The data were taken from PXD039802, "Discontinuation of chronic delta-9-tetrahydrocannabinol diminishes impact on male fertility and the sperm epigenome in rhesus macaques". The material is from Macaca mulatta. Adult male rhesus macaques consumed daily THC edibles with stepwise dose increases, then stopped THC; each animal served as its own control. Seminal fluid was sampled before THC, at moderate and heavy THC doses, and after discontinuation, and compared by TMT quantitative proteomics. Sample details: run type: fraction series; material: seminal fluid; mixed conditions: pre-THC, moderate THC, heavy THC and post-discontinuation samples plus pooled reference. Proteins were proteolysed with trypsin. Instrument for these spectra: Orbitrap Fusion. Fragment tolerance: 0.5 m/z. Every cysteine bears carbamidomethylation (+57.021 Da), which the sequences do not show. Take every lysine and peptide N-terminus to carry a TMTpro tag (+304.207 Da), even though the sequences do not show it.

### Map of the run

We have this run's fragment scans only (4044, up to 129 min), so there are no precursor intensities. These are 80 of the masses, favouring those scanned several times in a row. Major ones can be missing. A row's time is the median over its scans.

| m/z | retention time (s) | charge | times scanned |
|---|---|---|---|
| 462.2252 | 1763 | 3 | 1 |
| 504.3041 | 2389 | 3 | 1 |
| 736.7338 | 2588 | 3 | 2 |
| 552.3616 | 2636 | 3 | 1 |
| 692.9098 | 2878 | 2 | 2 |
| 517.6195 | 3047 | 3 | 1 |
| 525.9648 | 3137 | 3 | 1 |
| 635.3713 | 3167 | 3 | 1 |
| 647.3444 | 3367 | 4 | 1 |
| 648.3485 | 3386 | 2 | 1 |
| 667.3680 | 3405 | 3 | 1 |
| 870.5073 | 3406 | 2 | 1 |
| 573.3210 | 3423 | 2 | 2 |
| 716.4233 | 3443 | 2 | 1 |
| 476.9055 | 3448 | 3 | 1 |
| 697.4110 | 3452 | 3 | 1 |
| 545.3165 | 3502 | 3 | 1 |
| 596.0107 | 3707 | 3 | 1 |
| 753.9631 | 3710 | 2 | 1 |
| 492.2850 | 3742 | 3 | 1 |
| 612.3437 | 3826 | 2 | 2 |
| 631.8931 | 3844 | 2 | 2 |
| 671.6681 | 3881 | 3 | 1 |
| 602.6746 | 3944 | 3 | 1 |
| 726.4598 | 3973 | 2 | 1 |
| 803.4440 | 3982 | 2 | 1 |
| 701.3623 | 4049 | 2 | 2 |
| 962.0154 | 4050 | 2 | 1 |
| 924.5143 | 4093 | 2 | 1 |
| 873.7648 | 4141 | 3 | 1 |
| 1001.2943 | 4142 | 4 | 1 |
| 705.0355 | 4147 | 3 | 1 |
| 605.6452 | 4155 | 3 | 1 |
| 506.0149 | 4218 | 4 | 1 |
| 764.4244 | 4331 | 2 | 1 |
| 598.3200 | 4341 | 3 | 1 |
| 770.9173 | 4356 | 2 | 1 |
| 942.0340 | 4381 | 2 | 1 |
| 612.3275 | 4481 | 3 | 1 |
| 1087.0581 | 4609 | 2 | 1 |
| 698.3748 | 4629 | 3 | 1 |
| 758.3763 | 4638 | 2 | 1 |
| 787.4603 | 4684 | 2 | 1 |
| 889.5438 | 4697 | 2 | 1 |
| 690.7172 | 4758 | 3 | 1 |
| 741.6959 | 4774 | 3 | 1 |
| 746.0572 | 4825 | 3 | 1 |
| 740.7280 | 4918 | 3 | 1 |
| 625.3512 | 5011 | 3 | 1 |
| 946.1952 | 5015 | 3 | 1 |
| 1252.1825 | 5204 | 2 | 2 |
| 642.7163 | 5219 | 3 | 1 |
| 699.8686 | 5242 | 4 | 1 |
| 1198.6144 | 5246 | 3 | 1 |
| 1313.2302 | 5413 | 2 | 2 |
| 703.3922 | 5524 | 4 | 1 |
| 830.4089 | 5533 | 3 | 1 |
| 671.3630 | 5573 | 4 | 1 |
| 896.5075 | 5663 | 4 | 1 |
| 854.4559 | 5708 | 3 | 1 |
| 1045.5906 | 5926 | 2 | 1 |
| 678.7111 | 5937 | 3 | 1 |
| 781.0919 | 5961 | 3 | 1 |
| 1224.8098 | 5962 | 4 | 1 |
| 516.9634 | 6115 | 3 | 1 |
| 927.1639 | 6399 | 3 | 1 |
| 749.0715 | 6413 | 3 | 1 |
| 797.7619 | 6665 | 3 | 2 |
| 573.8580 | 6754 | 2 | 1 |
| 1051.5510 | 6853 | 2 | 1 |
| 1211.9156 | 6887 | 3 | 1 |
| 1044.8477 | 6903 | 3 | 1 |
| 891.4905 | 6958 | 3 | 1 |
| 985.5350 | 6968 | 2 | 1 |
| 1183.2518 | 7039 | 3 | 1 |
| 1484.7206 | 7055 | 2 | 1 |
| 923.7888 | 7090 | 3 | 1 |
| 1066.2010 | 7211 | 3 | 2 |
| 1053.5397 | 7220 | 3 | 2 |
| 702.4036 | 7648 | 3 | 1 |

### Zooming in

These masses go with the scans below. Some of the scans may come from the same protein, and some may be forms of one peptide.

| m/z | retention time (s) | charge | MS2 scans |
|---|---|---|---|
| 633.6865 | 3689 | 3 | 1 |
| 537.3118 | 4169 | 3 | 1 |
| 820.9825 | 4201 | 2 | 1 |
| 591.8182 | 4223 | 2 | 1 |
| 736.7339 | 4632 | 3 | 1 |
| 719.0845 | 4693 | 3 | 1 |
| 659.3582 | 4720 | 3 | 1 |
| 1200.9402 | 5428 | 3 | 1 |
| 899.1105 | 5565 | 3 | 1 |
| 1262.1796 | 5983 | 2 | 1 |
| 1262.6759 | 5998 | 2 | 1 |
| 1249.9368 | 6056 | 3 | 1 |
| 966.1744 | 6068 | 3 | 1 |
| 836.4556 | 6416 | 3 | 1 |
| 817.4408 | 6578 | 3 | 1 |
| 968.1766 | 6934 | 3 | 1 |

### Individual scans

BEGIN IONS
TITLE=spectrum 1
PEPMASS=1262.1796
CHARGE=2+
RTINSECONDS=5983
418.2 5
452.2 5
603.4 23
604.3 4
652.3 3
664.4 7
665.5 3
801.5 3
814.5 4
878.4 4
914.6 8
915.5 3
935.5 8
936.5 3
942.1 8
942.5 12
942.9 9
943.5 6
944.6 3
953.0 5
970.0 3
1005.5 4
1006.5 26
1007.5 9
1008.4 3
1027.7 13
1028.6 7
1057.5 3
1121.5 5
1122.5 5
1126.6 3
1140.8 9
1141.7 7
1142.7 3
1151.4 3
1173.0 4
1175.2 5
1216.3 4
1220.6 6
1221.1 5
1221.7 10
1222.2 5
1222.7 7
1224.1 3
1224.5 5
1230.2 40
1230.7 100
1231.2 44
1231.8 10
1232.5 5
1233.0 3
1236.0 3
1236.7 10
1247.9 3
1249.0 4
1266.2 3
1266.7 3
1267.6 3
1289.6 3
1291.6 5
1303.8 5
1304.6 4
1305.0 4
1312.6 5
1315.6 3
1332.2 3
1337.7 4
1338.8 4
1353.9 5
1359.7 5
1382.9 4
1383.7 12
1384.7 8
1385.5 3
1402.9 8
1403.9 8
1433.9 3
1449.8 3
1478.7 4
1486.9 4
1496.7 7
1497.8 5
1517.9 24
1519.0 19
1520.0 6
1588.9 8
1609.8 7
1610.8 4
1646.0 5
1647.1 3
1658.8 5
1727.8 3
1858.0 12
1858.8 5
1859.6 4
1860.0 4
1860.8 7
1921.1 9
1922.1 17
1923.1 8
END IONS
Marked peaks: 652.3 [y5]; 878.4 [y7 +PE]; 935.5 [y8 +G]; 1006.5 [y9 +A]; 1121.5 [y10 +D]; 1220.6 [y11 +V]; 1383.7 [y12 +Y]; 1496.7 [y13 +L]; 1609.8 [y14 +L]; 1921.1 [y17 +PTL]; 418.2 [b1 +I]; 603.4 [b3 +GQ]; 801.5 [b5 +PT]; 914.6 [b6 +L]; 1027.7 [b7 +L]; 1140.8 [b8 +L]; 1303.8 [b9 +Y]; 1402.9 [b10 +V]; 1517.9 [b11 +D]; 1588.9 [b12 +A]; 1646.0 [b13 +G]; 1478.7 [y13-H2O]; 604.3 [b3 iso1]; 915.5 [b6 iso1]; 936.5 [y8 iso1]; 1007.5 [y9 iso1]; 1028.6 [b7 iso1]; 1141.7 [b8 iso1]; 1304.6 [b9 iso1]; 1384.7 [y12 iso1]; 1403.9 [b10 iso1]; 1497.8 [y13 iso1]; 1519.0 [b11 iso1]; 1610.8 [y14 iso1]; 1647.1 [b13 iso1]
Candidates: {"IGQPTLLLYVDAGPETM[Oxidation]TQR": "almost certain"}
Protein: Adenylate kinase 1 (AK1, A0A5F8A3Q5)

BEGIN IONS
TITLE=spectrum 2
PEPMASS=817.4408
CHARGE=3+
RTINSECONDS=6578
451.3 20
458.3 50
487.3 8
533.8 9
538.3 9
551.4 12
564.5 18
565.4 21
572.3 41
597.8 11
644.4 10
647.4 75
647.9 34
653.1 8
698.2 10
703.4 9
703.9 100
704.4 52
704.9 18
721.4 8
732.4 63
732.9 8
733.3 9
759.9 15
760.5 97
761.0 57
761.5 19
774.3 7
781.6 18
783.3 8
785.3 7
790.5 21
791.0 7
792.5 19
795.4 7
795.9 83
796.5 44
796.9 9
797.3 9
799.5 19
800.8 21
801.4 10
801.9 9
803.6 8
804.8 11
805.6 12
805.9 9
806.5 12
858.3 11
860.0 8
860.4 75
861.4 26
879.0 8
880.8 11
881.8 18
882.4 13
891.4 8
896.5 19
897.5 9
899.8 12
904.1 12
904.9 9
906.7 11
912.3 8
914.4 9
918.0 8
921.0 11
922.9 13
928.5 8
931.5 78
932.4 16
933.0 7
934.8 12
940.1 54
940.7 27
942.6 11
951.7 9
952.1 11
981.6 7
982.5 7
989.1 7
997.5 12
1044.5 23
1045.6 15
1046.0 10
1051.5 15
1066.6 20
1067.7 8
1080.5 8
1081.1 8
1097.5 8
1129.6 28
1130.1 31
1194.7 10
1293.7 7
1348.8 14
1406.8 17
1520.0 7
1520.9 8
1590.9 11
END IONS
Marked peaks: 458.3 [y4]; 572.3 [y5 +N]; 732.4 [y6 +C]; 860.4 [y7 +Q]; 931.5 [y8 +A]; 1044.5 [y9 +L]; 934.8 [y17^2]; 896.5 [b5]; 1066.6 [b7 +GI]; 1194.7 [b8 +Q]; 1293.7 [b9 +V]; 647.4 [b9^2]; 1406.8 [b10 +L]; 703.9 [b10^2]; 1520.0 [b11 +L]; 760.5 [b11^2]; 1590.9 [b12 +A]; 795.9 [b12^2]; 860.0 [b13^2 +Q]; 940.1 [b14^2 +C]; 914.4 [y8-NH3]; 861.4 [y7 iso1]; 897.5 [b5 iso1]; 932.4 [y8 iso1]; 1067.7 [b7 iso1]; 1520.9 [b11 iso1]
Candidates: {"DYEAIGIQVLLAQCNPSVR": "almost certain"}
Protein: Sulfate transporter (SLC26A2, A0A5F7ZUI7)

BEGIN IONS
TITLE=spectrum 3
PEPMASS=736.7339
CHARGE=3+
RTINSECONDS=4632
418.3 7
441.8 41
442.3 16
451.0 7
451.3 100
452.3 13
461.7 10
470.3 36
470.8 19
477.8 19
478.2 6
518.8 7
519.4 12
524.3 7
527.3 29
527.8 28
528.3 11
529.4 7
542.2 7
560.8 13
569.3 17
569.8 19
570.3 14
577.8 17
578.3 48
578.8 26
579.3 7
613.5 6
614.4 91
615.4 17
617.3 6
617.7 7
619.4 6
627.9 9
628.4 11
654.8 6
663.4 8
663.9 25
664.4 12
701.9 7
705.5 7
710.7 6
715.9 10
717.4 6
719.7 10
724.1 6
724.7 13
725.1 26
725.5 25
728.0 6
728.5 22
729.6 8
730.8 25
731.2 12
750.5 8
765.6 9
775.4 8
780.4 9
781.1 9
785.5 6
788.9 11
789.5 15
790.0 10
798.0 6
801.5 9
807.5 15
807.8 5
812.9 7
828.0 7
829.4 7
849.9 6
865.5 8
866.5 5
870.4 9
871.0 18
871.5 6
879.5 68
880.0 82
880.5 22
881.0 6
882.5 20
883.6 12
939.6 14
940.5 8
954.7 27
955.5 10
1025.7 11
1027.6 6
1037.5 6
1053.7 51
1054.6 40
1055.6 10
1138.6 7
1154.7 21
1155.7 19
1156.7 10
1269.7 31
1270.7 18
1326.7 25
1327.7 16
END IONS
Marked peaks: 451.3 [y1 +K]; 614.4 [y2 +Y]; 728.5 [y3 +N]; 785.5 [y4 +G]; 882.5 [y5 +P]; 441.8 [y5^2]; 939.6 [y6 +G]; 470.3 [y6^2]; 1054.6 [y7 +D]; 578.3 [y8^2 +T]; 627.9 [y9^2 +V]; 418.3 [b1 +L]; 519.4 [b2 +T]; 663.4 [b4 +GS]; 750.5 [b5 +S]; 807.5 [b6 +G]; 954.7 [b7 +F]; 1053.7 [b8 +V]; 527.3 [b8^2]; 1154.7 [b9 +T]; 577.8 [b9^2]; 1269.7 [b10 +D]; 1326.7 [b11 +G]; 663.9 [b11^2]; 798.0 [b14^2 +PGN]; 879.5 [b15^2 +Y]; 865.5 [y5-NH3]; 452.3 [y1 iso1]; 615.4 [y2 iso1]; 729.6 [y3 iso1]; 866.5 [y5-NH3 iso1]; 883.6 [y5 iso1]; 940.5 [y6 iso1]; 955.5 [b7 iso1]; 1055.6 [y7 iso1]; 1270.7 [b10 iso1]; 1327.7 [b11 iso1]
Candidates: {"LTGSSGFVTDGPGNYK": "almost certain"}
Protein: Attractin (ATRN, F6X837)

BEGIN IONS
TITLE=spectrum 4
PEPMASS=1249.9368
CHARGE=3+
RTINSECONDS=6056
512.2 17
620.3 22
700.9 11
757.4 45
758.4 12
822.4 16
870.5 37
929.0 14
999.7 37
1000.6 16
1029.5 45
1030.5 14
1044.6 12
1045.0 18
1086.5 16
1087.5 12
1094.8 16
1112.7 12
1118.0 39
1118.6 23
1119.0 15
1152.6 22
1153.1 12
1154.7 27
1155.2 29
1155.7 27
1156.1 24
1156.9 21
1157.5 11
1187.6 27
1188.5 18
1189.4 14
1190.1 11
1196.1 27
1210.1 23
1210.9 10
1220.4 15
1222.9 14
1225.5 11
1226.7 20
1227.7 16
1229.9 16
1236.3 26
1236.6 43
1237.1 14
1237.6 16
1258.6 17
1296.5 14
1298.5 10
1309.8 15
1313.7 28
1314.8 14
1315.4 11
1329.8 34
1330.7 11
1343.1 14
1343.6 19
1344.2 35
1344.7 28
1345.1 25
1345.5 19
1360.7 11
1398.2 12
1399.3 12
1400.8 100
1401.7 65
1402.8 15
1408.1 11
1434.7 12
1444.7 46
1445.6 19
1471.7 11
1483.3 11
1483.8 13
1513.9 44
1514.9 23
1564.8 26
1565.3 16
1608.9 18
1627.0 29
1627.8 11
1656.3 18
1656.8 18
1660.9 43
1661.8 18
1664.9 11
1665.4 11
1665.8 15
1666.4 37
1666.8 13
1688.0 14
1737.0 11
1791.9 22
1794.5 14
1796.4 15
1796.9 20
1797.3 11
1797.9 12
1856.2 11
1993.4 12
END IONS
Marked peaks: 620.3 [y6]; 757.4 [y7 +H]; 870.5 [y8 +L]; 999.7 [y9 +E]; 1112.7 [y10 +L]; 1226.7 [y11 +N]; 1313.7 [y12 +S]; 1400.8 [y13 +S]; 700.9 [y13^2]; 1513.9 [y14 +I]; 1627.0 [y15 +L]; 1856.2 [y17 +TQ]; 1044.6 [y19^2 +MT]; 1152.6 [y21^2 +TD]; 1210.1 [y22^2 +D]; 1665.8 [y31^2]; 1029.5 [b6]; 1086.5 [b7 +G]; 1187.6 [b8 +T]; 1258.6 [b9 +A]; 1329.8 [b10 +A]; 1444.7 [b11 +D]; 1660.9 [b13 +TD]; 1791.9 [b14 +M]; 1118.0 [b18^2]; 1564.8 [b26^2]; 1664.9 [b28^2 +SL]; 1236.6 [y23-H2O^2]; 1309.8 [b22-H2O^2]; 758.4 [y7 iso1]; 1000.6 [y9 iso1]; 1030.5 [b6 iso1]; 1087.5 [b7 iso1]; 1188.5 [b8 iso1]; 1227.7 [y11 iso1]; 1314.8 [y12 iso1]; 1330.7 [b10 iso1]; 1401.7 [y13 iso1]; 1445.6 [b11 iso1]; 1514.9 [y14 iso1]; 1627.8 [y15 iso1]; 1661.8 [b13 iso1]
Candidates: {"IYCCGAGTAADTDMTTQLISSNLELHSLSTGR": "almost certain"}
Protein: Proteasome subunit beta (PSMB7, F7E9M5)

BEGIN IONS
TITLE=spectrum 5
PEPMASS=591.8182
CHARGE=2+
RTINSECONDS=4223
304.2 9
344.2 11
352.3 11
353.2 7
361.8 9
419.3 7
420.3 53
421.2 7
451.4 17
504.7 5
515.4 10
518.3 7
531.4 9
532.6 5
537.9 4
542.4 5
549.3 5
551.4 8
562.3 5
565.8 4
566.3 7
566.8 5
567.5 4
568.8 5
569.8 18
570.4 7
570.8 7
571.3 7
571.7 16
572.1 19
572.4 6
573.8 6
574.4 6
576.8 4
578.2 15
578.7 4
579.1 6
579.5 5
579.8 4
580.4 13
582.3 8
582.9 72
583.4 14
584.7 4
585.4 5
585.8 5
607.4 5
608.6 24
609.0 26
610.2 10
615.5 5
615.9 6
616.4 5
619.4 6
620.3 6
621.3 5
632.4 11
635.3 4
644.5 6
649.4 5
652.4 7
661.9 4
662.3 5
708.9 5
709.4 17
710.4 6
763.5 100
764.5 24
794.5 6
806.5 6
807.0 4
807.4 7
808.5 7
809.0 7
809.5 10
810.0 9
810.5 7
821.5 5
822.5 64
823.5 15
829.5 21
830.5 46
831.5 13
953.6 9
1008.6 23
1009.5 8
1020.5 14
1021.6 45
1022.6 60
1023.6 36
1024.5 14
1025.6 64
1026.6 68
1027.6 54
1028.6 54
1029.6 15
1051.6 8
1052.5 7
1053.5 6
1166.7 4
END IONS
Marked peaks: 531.4 [y4]; 632.4 [y5 +T]; 763.5 [y6 +M]; 420.3 [b1 +D]; 551.4 [b2 +M]; 652.4 [b3 +T]; 709.4 [b4 +G]; 822.5 [b5 +I]; 1008.6 [b6 +W]; 344.2 [y2-NH3]; 794.5 [a5]; 582.9 [p-H2O^2]; 421.2 [b1 iso1]; 710.4 [b4 iso1]; 764.5 [y6 iso1]; 823.5 [b5 iso1]; 1009.5 [b6 iso1]
Candidates: {"DMTGIWR": "almost certain"}
Protein: Chloride intracellular channel protein (CLIC4, F6PP70)

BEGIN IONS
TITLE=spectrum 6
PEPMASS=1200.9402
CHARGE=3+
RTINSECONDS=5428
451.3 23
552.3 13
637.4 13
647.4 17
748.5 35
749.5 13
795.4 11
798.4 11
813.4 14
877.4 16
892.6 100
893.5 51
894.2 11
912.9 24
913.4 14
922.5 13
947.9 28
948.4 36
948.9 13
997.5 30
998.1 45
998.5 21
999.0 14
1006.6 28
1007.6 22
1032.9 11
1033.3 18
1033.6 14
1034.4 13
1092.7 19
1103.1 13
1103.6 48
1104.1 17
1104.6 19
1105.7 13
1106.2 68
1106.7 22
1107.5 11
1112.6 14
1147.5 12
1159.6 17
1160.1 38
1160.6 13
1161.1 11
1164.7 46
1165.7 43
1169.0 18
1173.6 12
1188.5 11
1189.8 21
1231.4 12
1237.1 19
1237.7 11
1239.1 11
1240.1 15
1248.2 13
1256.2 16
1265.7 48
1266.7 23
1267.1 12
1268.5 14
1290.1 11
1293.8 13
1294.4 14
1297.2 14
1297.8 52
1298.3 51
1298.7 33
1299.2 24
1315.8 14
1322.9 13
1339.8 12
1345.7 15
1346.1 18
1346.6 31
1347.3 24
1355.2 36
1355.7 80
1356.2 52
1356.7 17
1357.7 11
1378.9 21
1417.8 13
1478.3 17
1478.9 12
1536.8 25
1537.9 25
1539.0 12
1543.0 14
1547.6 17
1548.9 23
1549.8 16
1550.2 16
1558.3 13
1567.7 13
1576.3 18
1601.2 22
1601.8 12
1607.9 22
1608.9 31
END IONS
Marked peaks: 451.3 [y1 +K]; 637.4 [y2 +W]; 795.4 [y4 +GT]; 892.6 [y5 +P]; 1006.6 [y6 +N]; 1164.7 [y8 +GT]; 1265.7 [y9 +T]; 1378.9 [y10 +L]; 1536.8 [y12 +GT]; 1607.9 [y13 +A]; 647.4 [b3 +VQN[Deamidated]]; 948.4 [b13^2]; 997.5 [b14^2 +V]; 1033.3 [b15^2 +A]; 1298.3 [b21^2]; 1355.2 [b22^2 +N]; 1173.6 [a7]; 893.5 [y5 iso1]; 1007.6 [y6 iso1]; 1165.7 [y8 iso1]; 1266.7 [y9 iso1]; 1537.9 [y12 iso1]
Candidates: {"VQN[Deamidated]HCQEPYYQAAVAGTLTGTNPGTWK": "about even", "VQ[Deamidated]NHCQEPYYQAAVAGTLTGTNPGTWK": "less likely", "VQNHCQEPYYQ[Deamidated]AAVAGTLTGTNPGTWK": "less likely", "VQNHCQ[Deamidated]EPYYQAAVAGTLTGTNPGTWK": "less likely"}
Protein: Complement C1r subcomponent-like protein (C1RL, H9EXP2)

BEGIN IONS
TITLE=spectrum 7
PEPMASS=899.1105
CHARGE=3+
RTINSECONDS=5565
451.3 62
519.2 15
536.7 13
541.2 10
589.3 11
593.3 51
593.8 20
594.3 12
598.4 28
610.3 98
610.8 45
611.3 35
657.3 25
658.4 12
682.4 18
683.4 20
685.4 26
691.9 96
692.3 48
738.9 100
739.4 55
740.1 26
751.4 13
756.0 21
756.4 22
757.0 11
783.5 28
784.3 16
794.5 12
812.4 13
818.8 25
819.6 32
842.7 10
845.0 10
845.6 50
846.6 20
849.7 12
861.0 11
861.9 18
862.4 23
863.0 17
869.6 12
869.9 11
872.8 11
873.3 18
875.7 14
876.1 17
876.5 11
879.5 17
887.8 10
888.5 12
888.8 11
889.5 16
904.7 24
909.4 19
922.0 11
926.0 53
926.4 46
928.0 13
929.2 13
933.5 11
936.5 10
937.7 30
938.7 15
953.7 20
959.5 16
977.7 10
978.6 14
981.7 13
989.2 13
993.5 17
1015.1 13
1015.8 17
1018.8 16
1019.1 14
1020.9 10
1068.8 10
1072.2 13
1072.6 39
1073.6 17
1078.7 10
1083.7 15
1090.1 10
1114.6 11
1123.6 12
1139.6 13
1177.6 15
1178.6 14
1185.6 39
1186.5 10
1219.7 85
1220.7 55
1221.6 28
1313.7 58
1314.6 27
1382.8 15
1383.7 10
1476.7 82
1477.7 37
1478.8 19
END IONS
Marked peaks: 451.3 [y1 +K]; 598.4 [y2 +F]; 685.4 [y3 +S]; 845.6 [y4 +C]; 1219.7 [y7 +PNY]; 610.3 [y7^2]; 1382.8 [y8 +Y]; 691.9 [y8^2]; 756.0 [y9^2 +Q]; 812.4 [y10^2 +I]; 1139.6 [y15^2]; 794.5 [b4]; 909.4 [b5 +D]; 1072.6 [b6 +Y]; 1185.6 [b7 +I]; 1313.7 [b8 +Q]; 657.3 [b8^2]; 1476.7 [b9 +Y]; 738.9 [b9^2]; 926.0 [b12^2 +PNY]; 846.6 [y4 iso1]; 1073.6 [b6 iso1]; 1186.5 [b7 iso1]; 1220.7 [y7 iso1]; 1314.6 [b8 iso1]; 1383.7 [y8 iso1]; 1477.7 [b9 iso1]
Candidates: {"ICDTDYIQYPNYCSFK": "almost certain"}
Protein: Acrosin-binding protein (EGK_03281, A0A8J8Y1G7)

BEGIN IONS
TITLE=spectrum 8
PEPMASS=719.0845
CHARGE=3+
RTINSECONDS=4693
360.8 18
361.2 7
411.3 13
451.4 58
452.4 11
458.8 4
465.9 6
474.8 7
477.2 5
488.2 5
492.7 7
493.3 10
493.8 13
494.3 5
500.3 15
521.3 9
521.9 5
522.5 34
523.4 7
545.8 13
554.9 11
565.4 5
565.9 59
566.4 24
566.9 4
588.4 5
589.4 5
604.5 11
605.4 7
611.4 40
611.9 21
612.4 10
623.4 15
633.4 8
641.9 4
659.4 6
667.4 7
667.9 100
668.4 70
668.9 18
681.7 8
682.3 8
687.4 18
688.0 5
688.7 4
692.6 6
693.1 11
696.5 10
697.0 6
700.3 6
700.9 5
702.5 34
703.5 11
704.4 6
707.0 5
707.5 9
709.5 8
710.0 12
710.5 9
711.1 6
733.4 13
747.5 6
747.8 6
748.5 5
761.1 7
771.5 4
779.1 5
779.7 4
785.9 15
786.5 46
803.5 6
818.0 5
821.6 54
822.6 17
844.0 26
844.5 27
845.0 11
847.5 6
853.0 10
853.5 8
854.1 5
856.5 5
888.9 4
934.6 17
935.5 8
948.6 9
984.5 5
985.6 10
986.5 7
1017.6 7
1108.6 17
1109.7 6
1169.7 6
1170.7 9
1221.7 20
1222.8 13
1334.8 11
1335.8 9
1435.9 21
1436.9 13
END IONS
Marked peaks: 451.4 [y1 +K]; 522.5 [y2 +A]; 623.4 [y3 +T]; 360.8 [y4^2 +P]; 821.6 [y5 +T]; 411.3 [y5^2]; 934.6 [y6 +I]; 733.4 [b4]; 847.5 [b5 +N]; 948.6 [b6 +T]; 1108.6 [b7 +C]; 554.9 [b7^2]; 1221.7 [b8 +I]; 611.4 [b8^2]; 1334.8 [b9 +I]; 667.9 [b9^2]; 1435.9 [b10 +T]; 853.0 [b13^2 +PTA]; 702.5 [y4-H2O]; 803.5 [y5-H2O]; 545.8 [b7-H2O^2]; 709.5 [b10-H2O^2]; 844.0 [b13-H2O^2]; 604.5 [b3 or y8^2]; 452.4 [y1 iso1]; 523.4 [y2 iso1]; 822.6 [y5 iso1]; 935.5 [y6 iso1]; 1109.7 [b7 iso1]; 1222.8 [b8 iso1]; 1335.8 [b9 iso1]; 1436.9 [b10 iso1]
Candidates: {"SIVENTCIITPTAK": "almost certain"}
Protein: Acrosin-binding protein (EGK_03281, A0A8J8Y1G7)

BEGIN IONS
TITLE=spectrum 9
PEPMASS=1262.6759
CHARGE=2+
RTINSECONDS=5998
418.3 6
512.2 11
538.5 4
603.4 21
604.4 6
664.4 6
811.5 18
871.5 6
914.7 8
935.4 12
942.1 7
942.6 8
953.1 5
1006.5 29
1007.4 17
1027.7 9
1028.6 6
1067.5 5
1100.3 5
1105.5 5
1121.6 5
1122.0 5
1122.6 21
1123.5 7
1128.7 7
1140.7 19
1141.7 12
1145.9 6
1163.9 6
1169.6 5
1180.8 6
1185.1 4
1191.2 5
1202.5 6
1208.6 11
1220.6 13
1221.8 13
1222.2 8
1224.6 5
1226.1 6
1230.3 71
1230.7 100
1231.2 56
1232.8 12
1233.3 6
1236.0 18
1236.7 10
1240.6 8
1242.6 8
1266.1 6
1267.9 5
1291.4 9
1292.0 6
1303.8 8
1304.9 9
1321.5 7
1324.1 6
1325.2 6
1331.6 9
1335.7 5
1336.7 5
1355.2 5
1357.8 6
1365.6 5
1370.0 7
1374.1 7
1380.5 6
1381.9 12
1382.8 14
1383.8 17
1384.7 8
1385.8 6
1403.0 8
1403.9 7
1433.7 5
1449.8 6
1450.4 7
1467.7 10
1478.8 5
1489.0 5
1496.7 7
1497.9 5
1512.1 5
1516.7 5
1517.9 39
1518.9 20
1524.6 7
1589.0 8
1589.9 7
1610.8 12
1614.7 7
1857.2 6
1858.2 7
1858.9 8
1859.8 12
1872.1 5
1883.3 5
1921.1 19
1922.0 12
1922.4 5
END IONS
Marked peaks: 935.4 [y8]; 1006.5 [y9 +A]; 1121.6 [y10 +D]; 1220.6 [y11 +V]; 1383.8 [y12 +Y]; 1496.7 [y13 +L]; 1921.1 [y17]; 418.3 [b1 +I]; 603.4 [b3 +GQ]; 914.7 [b6 +PTL]; 1027.7 [b7 +L]; 1140.7 [b8 +L]; 1303.8 [b9 +Y]; 1403.0 [b10 +V]; 1517.9 [b11 +D]; 1589.0 [b12 +A]; 1872.1 [b15 +GPE]; 1202.5 [y11-H2O]; 1365.6 [y12-H2O]; 1478.8 [y13-H2O]; 604.4 [b3 iso1]; 1007.4 [y9 iso1]; 1028.6 [b7 iso1]; 1141.7 [b8 iso1]; 1384.7 [y12 iso1]; 1403.9 [b10 iso1]; 1497.9 [y13 iso1]; 1518.9 [b11 iso1]; 1589.9 [b12 iso1]; 1922.0 [y17 iso1]
Candidates: {"IGQPTLLLYVDAGPETM[Oxidation]TQR with an M+1 precursor": "highly likely"}
Protein: Adenylate kinase 1 (AK1, A0A5F8A3Q5)

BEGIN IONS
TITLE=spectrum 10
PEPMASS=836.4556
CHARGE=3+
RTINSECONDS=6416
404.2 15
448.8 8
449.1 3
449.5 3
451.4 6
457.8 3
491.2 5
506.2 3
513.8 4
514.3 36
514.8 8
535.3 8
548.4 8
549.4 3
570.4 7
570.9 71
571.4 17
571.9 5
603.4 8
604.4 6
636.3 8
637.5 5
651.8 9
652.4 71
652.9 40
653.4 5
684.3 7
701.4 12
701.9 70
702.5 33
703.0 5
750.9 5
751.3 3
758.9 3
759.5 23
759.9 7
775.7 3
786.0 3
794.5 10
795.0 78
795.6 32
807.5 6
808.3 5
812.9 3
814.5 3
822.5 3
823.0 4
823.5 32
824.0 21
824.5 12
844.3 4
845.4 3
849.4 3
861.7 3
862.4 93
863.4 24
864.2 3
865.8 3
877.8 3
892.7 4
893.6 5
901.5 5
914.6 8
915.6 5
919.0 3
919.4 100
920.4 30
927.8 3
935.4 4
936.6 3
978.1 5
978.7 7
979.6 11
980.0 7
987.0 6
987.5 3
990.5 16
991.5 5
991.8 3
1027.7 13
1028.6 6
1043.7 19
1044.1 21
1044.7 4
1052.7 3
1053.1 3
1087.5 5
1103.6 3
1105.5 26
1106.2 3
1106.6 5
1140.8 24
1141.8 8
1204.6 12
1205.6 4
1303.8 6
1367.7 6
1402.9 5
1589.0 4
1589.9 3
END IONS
Against scan 1, the neutral mass is about 16.00 Da lighter. The peaks in common include scan 1's b3, b6, b7, b8, b9, b10 and b12. Shifted by that mass: that scan's y5 to 636.3, y7 to 862.4, y8 to 919.4, y9 to 990.5, y10 to 1105.5.
Marked peaks: 404.2 [y3 +TQR]; 535.3 [y4 +M]; 636.3 [y5 +T]; 862.4 [y7 +PE]; 919.4 [y8 +G]; 990.5 [y9 +A]; 1105.5 [y10 +D]; 1204.6 [y11 +V]; 1367.7 [y12 +Y]; 684.3 [y12^2]; 603.4 [b3 +IGQ]; 914.6 [b6 +PTL]; 1027.7 [b7 +L]; 514.3 [b7^2]; 1140.8 [b8 +L]; 570.9 [b8^2]; 1303.8 [b9 +Y]; 652.4 [b9^2]; 1402.9 [b10 +V]; 701.9 [b10^2]; 759.5 [b11^2 +D]; 1589.0 [b12 +A]; 795.0 [b12^2]; 823.5 [b13^2 +G]; 1052.7 [b17^2]; 1043.7 [b17-H2O^2]; 863.4 [y7 iso1]; 915.6 [b6 iso1]; 920.4 [y8 iso1]; 991.5 [y9 iso1]; 1028.6 [b7 iso1]; 1141.8 [b8 iso1]; 1205.6 [y11 iso1]; 1589.9 [b12 iso1]
Candidates: {"IGQPTLLLYVDAGPETMTQR": "almost certain"}
Protein: Adenylate kinase 1 (AK1, A0A5F8A3Q5)

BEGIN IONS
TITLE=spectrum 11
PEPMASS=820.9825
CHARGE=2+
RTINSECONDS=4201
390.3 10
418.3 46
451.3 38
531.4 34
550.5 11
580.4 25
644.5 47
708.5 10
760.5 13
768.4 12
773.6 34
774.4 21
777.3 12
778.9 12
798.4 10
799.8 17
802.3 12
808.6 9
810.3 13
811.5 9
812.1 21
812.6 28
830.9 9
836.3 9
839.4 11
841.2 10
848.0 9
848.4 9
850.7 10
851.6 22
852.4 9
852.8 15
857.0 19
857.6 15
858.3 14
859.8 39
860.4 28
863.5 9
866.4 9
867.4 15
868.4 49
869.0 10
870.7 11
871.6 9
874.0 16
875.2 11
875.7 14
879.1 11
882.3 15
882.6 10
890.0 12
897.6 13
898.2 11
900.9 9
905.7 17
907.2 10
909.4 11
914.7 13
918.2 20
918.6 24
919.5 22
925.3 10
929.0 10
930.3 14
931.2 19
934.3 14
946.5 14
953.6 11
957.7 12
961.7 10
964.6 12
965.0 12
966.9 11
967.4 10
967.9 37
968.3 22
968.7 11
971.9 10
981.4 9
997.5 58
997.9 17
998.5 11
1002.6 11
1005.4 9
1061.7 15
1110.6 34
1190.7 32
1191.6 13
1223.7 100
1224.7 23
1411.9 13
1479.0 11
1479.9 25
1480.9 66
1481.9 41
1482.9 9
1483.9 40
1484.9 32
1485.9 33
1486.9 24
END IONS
Marked peaks: 451.3 [y1 +K]; 580.4 [y2 +E]; 708.5 [y3 +Q]; 868.4 [y4 +C]; 997.5 [y5 +E]; 1110.6 [y6 +I]; 1223.7 [y7 +L]; 418.3 [b1 +I]; 531.4 [b2 +L]; 644.5 [b3 +I]; 773.6 [b4 +E]; 1061.7 [b6 +CQ]; 1190.7 [b7 +E]; 390.3 [a1]; 812.1 [p-H2O^2]; 774.4 [b4 iso1]; 1191.6 [b7 iso1]; 1224.7 [y7 iso1]
Candidates: {"ILIECQEK": "almost certain"}
Protein: Sulfate transporter (SLC26A2, A0A5F7ZUI7)

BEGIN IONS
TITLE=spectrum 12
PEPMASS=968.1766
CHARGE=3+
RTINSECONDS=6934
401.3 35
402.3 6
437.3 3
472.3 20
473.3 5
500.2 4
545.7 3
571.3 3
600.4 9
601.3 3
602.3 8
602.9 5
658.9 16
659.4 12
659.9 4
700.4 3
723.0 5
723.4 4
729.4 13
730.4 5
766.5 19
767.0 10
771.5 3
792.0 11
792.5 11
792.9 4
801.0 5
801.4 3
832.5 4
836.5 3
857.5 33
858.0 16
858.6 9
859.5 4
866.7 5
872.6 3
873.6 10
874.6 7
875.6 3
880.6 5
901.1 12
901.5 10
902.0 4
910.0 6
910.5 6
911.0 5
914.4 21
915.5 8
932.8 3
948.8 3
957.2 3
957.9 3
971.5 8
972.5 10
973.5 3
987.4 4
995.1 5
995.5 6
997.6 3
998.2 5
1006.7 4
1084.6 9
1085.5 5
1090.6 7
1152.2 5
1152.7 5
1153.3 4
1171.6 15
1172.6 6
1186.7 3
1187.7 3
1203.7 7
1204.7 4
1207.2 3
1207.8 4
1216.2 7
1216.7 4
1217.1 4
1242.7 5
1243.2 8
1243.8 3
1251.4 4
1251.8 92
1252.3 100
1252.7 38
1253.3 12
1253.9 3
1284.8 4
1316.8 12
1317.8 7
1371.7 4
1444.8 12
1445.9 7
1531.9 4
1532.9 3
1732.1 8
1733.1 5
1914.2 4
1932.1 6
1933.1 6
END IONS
Marked peaks: 401.3 [y3 +PER]; 472.3 [y4 +A]; 600.4 [y5 +Q]; 729.4 [y6 +E]; 857.5 [y7 +Q]; 914.4 [y8 +G]; 1084.6 [y10 +LG]; 1171.6 [y11 +S]; 1284.8 [y12 +L]; 1371.7 [y13 +S]; 832.5 [b5]; 1090.6 [b7 +EE]; 1203.7 [b8 +L]; 1316.8 [b9 +L]; 658.9 [b9^2]; 1444.8 [b10 +Q]; 1531.9 [b11 +S]; 766.5 [b11^2]; 1732.1 [b13 +SL]; 866.7 [b13^2]; 910.0 [b14^2 +S]; 1932.1 [b15 +L]; 995.1 [b16^2 +G]; 1152.2 [b19^2 +GQE]; 1216.2 [b20^2 +Q]; 1251.8 [b21^2 +A]; 1186.7 [b8-NH3]; 801.0 [b12-H2O^2]; 901.1 [b14-H2O^2]; 402.3 [y3 iso1]; 473.3 [y4 iso1]; 730.4 [y6 iso1]; 915.5 [y8 iso1]; 1085.5 [y10 iso1]; 1172.6 [y11 iso1]; 1187.7 [b8-NH3 iso1]; 1204.7 [b8 iso1]; 1317.8 [b9 iso1]; 1445.9 [b10 iso1]; 1532.9 [b11 iso1]; 1733.1 [b13 iso1]; 1933.1 [b15 iso1]
Candidates: {"LSNNVEELLQSSLSLGGQEQAPER": "almost certain"}
Protein: Acrosin-binding protein (EGK_03281, A0A8J8Y1G7)

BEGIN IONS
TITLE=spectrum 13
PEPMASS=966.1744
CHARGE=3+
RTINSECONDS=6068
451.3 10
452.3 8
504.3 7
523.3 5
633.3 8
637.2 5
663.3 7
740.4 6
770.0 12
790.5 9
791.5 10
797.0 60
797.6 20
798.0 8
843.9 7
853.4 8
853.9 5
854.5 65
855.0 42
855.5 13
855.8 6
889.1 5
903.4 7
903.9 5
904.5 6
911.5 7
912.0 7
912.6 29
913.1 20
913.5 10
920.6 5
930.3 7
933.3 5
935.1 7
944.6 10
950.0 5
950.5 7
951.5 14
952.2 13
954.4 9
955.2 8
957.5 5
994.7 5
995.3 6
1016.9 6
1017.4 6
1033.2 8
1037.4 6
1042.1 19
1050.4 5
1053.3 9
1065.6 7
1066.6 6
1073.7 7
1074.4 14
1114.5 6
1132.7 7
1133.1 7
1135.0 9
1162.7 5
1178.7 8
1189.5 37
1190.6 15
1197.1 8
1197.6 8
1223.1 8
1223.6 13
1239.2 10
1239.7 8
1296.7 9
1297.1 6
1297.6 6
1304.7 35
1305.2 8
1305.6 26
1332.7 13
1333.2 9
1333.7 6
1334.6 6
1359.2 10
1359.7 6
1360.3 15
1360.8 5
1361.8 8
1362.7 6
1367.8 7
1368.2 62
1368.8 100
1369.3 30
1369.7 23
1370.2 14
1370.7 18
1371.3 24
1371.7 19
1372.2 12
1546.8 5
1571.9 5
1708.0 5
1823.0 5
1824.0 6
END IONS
Marked peaks: 504.3 [y4]; 633.3 [y5 +E]; 1065.6 [y6 +K]; 1178.7 [y7 +L]; 740.4 [y10^2 +STL]; 797.0 [y11^2 +I]; 1708.0 [y12 +D]; 854.5 [y12^2]; 1823.0 [y13 +N[Deamidated]]; 912.0 [y13^2]; 1223.1 [y18^2]; 523.3 [b2 +FA]; 637.2 [b3 +N]; 911.5 [b5 +CN]; 1074.4 [b6 +Y]; 1189.5 [b7 +N[Deamidated]]; 1304.7 [b8 +D]; 1132.7 [b14^2]; 1197.6 [b15^2 +E]; 1305.2 [b17^2 +SE]; 1361.8 [b18^2 +L]; 1066.6 [y6 iso1]; 1190.6 [b7 iso1]; 1824.0 [y13 iso1]
Candidates: {"FANCNYN[Deamidated]DISTLLKESELR": "almost certain"}
Protein: CD59 glycoprotein (C14H11orf91, A0A5F8AJX4)

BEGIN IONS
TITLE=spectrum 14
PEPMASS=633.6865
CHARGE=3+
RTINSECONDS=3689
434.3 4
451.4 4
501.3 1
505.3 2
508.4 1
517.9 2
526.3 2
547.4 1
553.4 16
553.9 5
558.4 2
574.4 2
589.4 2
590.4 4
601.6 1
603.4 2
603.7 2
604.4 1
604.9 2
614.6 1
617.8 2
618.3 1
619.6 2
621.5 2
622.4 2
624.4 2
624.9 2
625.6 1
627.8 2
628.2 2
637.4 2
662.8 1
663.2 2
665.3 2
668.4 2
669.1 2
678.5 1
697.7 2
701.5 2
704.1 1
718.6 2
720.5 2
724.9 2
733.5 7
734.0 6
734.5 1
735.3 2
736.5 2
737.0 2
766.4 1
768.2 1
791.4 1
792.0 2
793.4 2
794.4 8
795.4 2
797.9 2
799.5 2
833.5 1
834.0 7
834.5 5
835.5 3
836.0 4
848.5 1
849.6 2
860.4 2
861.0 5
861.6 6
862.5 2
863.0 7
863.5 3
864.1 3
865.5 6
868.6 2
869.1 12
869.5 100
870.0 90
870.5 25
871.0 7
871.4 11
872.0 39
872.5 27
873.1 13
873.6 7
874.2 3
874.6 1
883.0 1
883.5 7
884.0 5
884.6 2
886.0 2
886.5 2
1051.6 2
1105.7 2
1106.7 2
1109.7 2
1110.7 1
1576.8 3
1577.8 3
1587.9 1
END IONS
Marked peaks: 735.3 [y3 +QKR]; 553.4 [y6^2 +AWL]; 733.5 [y9^2 +ACE]; 434.3 [b1 +E]; 665.3 [b3 +AC]; 794.4 [b4 +E]; 865.5 [b5 +A]; 526.3 [b6^2 +W]; 863.0 [b9^2 +LQK]; 590.4 [y2-NH3]; 795.4 [b4 iso1]
Candidates: {"EACEAWLQKR": "highly likely"}
Protein: Complement C1r subcomponent-like protein (C1RL, H9EXP2)

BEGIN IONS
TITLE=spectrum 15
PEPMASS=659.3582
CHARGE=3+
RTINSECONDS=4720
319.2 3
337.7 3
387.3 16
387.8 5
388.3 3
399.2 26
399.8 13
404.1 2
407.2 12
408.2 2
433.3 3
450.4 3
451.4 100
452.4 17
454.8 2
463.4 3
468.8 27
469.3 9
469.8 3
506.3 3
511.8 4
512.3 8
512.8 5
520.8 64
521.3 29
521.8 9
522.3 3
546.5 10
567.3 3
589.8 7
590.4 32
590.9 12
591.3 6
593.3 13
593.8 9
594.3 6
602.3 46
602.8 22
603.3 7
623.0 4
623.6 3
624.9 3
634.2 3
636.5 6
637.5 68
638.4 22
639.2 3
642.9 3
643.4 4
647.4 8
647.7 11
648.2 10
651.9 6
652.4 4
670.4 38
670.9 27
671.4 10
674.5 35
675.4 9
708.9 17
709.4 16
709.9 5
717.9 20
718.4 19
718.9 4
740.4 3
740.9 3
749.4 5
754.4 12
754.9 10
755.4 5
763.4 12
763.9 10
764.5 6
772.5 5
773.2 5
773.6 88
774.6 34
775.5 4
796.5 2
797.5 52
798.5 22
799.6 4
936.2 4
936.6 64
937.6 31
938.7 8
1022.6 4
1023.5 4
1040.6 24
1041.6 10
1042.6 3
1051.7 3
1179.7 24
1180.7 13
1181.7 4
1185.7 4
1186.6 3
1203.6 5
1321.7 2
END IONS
Marked peaks: 451.4 [y1 +K]; 637.5 [y2 +W]; 797.5 [y3 +C]; 399.2 [y3^2]; 463.4 [y4^2 +Q]; 1040.6 [y5 +N[Deamidated]]; 520.8 [y5^2]; 1203.6 [y6 +Y]; 602.3 [y6^2]; 651.9 [y7^2 +V]; 772.5 [y9^2 +LQ]; 433.3 [b2 +AG]; 546.5 [b3 +L]; 674.5 [b4 +Q]; 773.6 [b5 +V]; 387.3 [b5^2]; 936.6 [b6 +Y]; 468.8 [b6^2]; 1051.7 [b7 +N[Deamidated]]; 1179.7 [b8 +Q]; 590.4 [b8^2]; 670.4 [b9^2 +C]; 763.4 [b10^2 +W]; 1321.7 [b9-H2O]; 754.4 [b10-H2O^2]; 452.4 [y1 iso1]; 638.4 [y2 iso1]; 675.4 [b4 iso1]; 774.6 [b5 iso1]; 798.5 [y3 iso1]; 937.6 [b6 iso1]; 1041.6 [y5 iso1]; 1180.7 [b8 iso1]
Candidates: {"AGLQVYN[Deamidated]QCWK": "highly likely", "AGLQVYNQ[Deamidated]CWK": "less likely"}
Protein: CD59 glycoprotein (C14H11orf91, A0A5F8AJX4)

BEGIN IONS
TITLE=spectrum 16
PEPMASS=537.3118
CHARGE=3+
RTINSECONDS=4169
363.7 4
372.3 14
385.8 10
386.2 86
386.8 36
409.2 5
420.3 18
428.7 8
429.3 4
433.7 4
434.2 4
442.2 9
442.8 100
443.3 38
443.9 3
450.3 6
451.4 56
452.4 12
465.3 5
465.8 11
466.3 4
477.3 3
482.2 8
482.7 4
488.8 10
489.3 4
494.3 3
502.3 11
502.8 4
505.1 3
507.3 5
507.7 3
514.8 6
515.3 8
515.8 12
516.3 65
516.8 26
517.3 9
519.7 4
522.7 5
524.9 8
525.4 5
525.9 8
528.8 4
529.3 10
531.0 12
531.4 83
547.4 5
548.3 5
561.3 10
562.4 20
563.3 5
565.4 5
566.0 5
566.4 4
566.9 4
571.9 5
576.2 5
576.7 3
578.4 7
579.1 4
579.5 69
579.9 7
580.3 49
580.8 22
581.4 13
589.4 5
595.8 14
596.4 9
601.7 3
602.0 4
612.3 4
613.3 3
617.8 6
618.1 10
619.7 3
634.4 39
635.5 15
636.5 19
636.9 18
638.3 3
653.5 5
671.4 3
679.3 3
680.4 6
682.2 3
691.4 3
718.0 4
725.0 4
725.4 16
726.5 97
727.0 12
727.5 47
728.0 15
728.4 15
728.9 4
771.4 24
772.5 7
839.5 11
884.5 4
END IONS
Marked peaks: 451.4 [y1 +K]; 579.5 [y2 +Q]; 726.5 [y3 +F]; 839.5 [y4 +L]; 488.8 [y5^2 +H]; 595.8 [y7^2 +VD]; 634.4 [b3 +DVD]; 771.4 [b4 +H]; 386.2 [b4^2]; 884.5 [b5 +L]; 442.8 [b5^2]; 516.3 [b6^2 +F]; 562.4 [y2-NH3]; 420.3 [b1 or y4^2]; 531.4 [p-H2O^3]; 452.4 [y1 iso1]; 563.3 [y2-NH3 iso1]; 635.5 [b3 iso1]; 772.5 [b4 iso1]
Candidates: {"DVDHLFQK": "almost certain"}
Protein: Guanylate binding protein 3 (LOC694538, A0A5F8A082)

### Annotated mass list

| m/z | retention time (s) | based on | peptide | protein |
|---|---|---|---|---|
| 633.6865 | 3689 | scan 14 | EACEAWLQKR | C1RL |
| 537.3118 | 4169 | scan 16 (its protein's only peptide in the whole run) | DVDHLFQK | Guanylate binding protein 3 (A0A5F8A082) (rests on one peptide) |
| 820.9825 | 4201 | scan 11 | ILIECQEK | SLC26A2 |
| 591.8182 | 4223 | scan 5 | DMTGIWR | CLIC4 |
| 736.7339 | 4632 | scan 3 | LTGSSGFVTDGPGNYK | ATRN |
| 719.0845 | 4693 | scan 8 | SIVENTCIITPTAK | Acrosin-binding protein (A0A8J8Y1G7) |
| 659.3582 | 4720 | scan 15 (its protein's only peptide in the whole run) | AGLQVYN[Deamidated]QCWK (site uncertain) | C14H11orf91 (rests on one peptide) |
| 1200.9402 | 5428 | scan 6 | VQN[Deamidated]HCQEPYYQAAVAGTLTGTNPGTWK (site uncertain) | C1RL |
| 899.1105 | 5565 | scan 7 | ICDTDYIQYPNYCSFK | Acrosin-binding protein (A0A8J8Y1G7) |
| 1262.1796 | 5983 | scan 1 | IGQPTLLLYVDAGPETM[Oxidation]TQR | AK1 |
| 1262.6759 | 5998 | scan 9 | IGQPTLLLYVDAGPETM[Oxidation]TQR with an M+1 precursor | AK1 |
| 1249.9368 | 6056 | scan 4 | IYCCGAGTAADTDMTTQLISSNLELHSLSTGR | PSMB7 |
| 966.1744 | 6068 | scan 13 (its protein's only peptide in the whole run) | FANCNYN[Deamidated]DISTLLKESELR | C14H11orf91 (rests on one peptide) |
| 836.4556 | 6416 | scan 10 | IGQPTLLLYVDAGPETMTQR | AK1 |
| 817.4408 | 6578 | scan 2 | DYEAIGIQVLLAQCNPSVR | SLC26A2 |
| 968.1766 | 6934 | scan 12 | LSNNVEELLQSSLSLGGQEQAPER | Acrosin-binding protein (A0A8J8Y1G7) |

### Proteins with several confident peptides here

- Scans 2 and 11: 2 peptides of Sulfate transporter (SLC26A2, A0A5F7ZUI7). These scans cover residues 54-61 and 673-691 of its 739 residues.
- Scans 6 and 14: 2 peptides of Complement C1r subcomponent-like protein (C1RL, H9EXP2). These scans cover residues 191-217 and 400-409 of its 487 residues.
- Scans 7, 8 and 12: 3 peptides of Acrosin-binding protein (EGK_03281, A0A8J8Y1G7). These scans cover residues 172-195, 331-344 and 476-491 of its 543 residues.
- Scans 13 and 15: 2 peptides of CD59 glycoprotein (C14H11orf91, A0A5F8AJX4). These scans cover residues 122-151 of its 194 residues.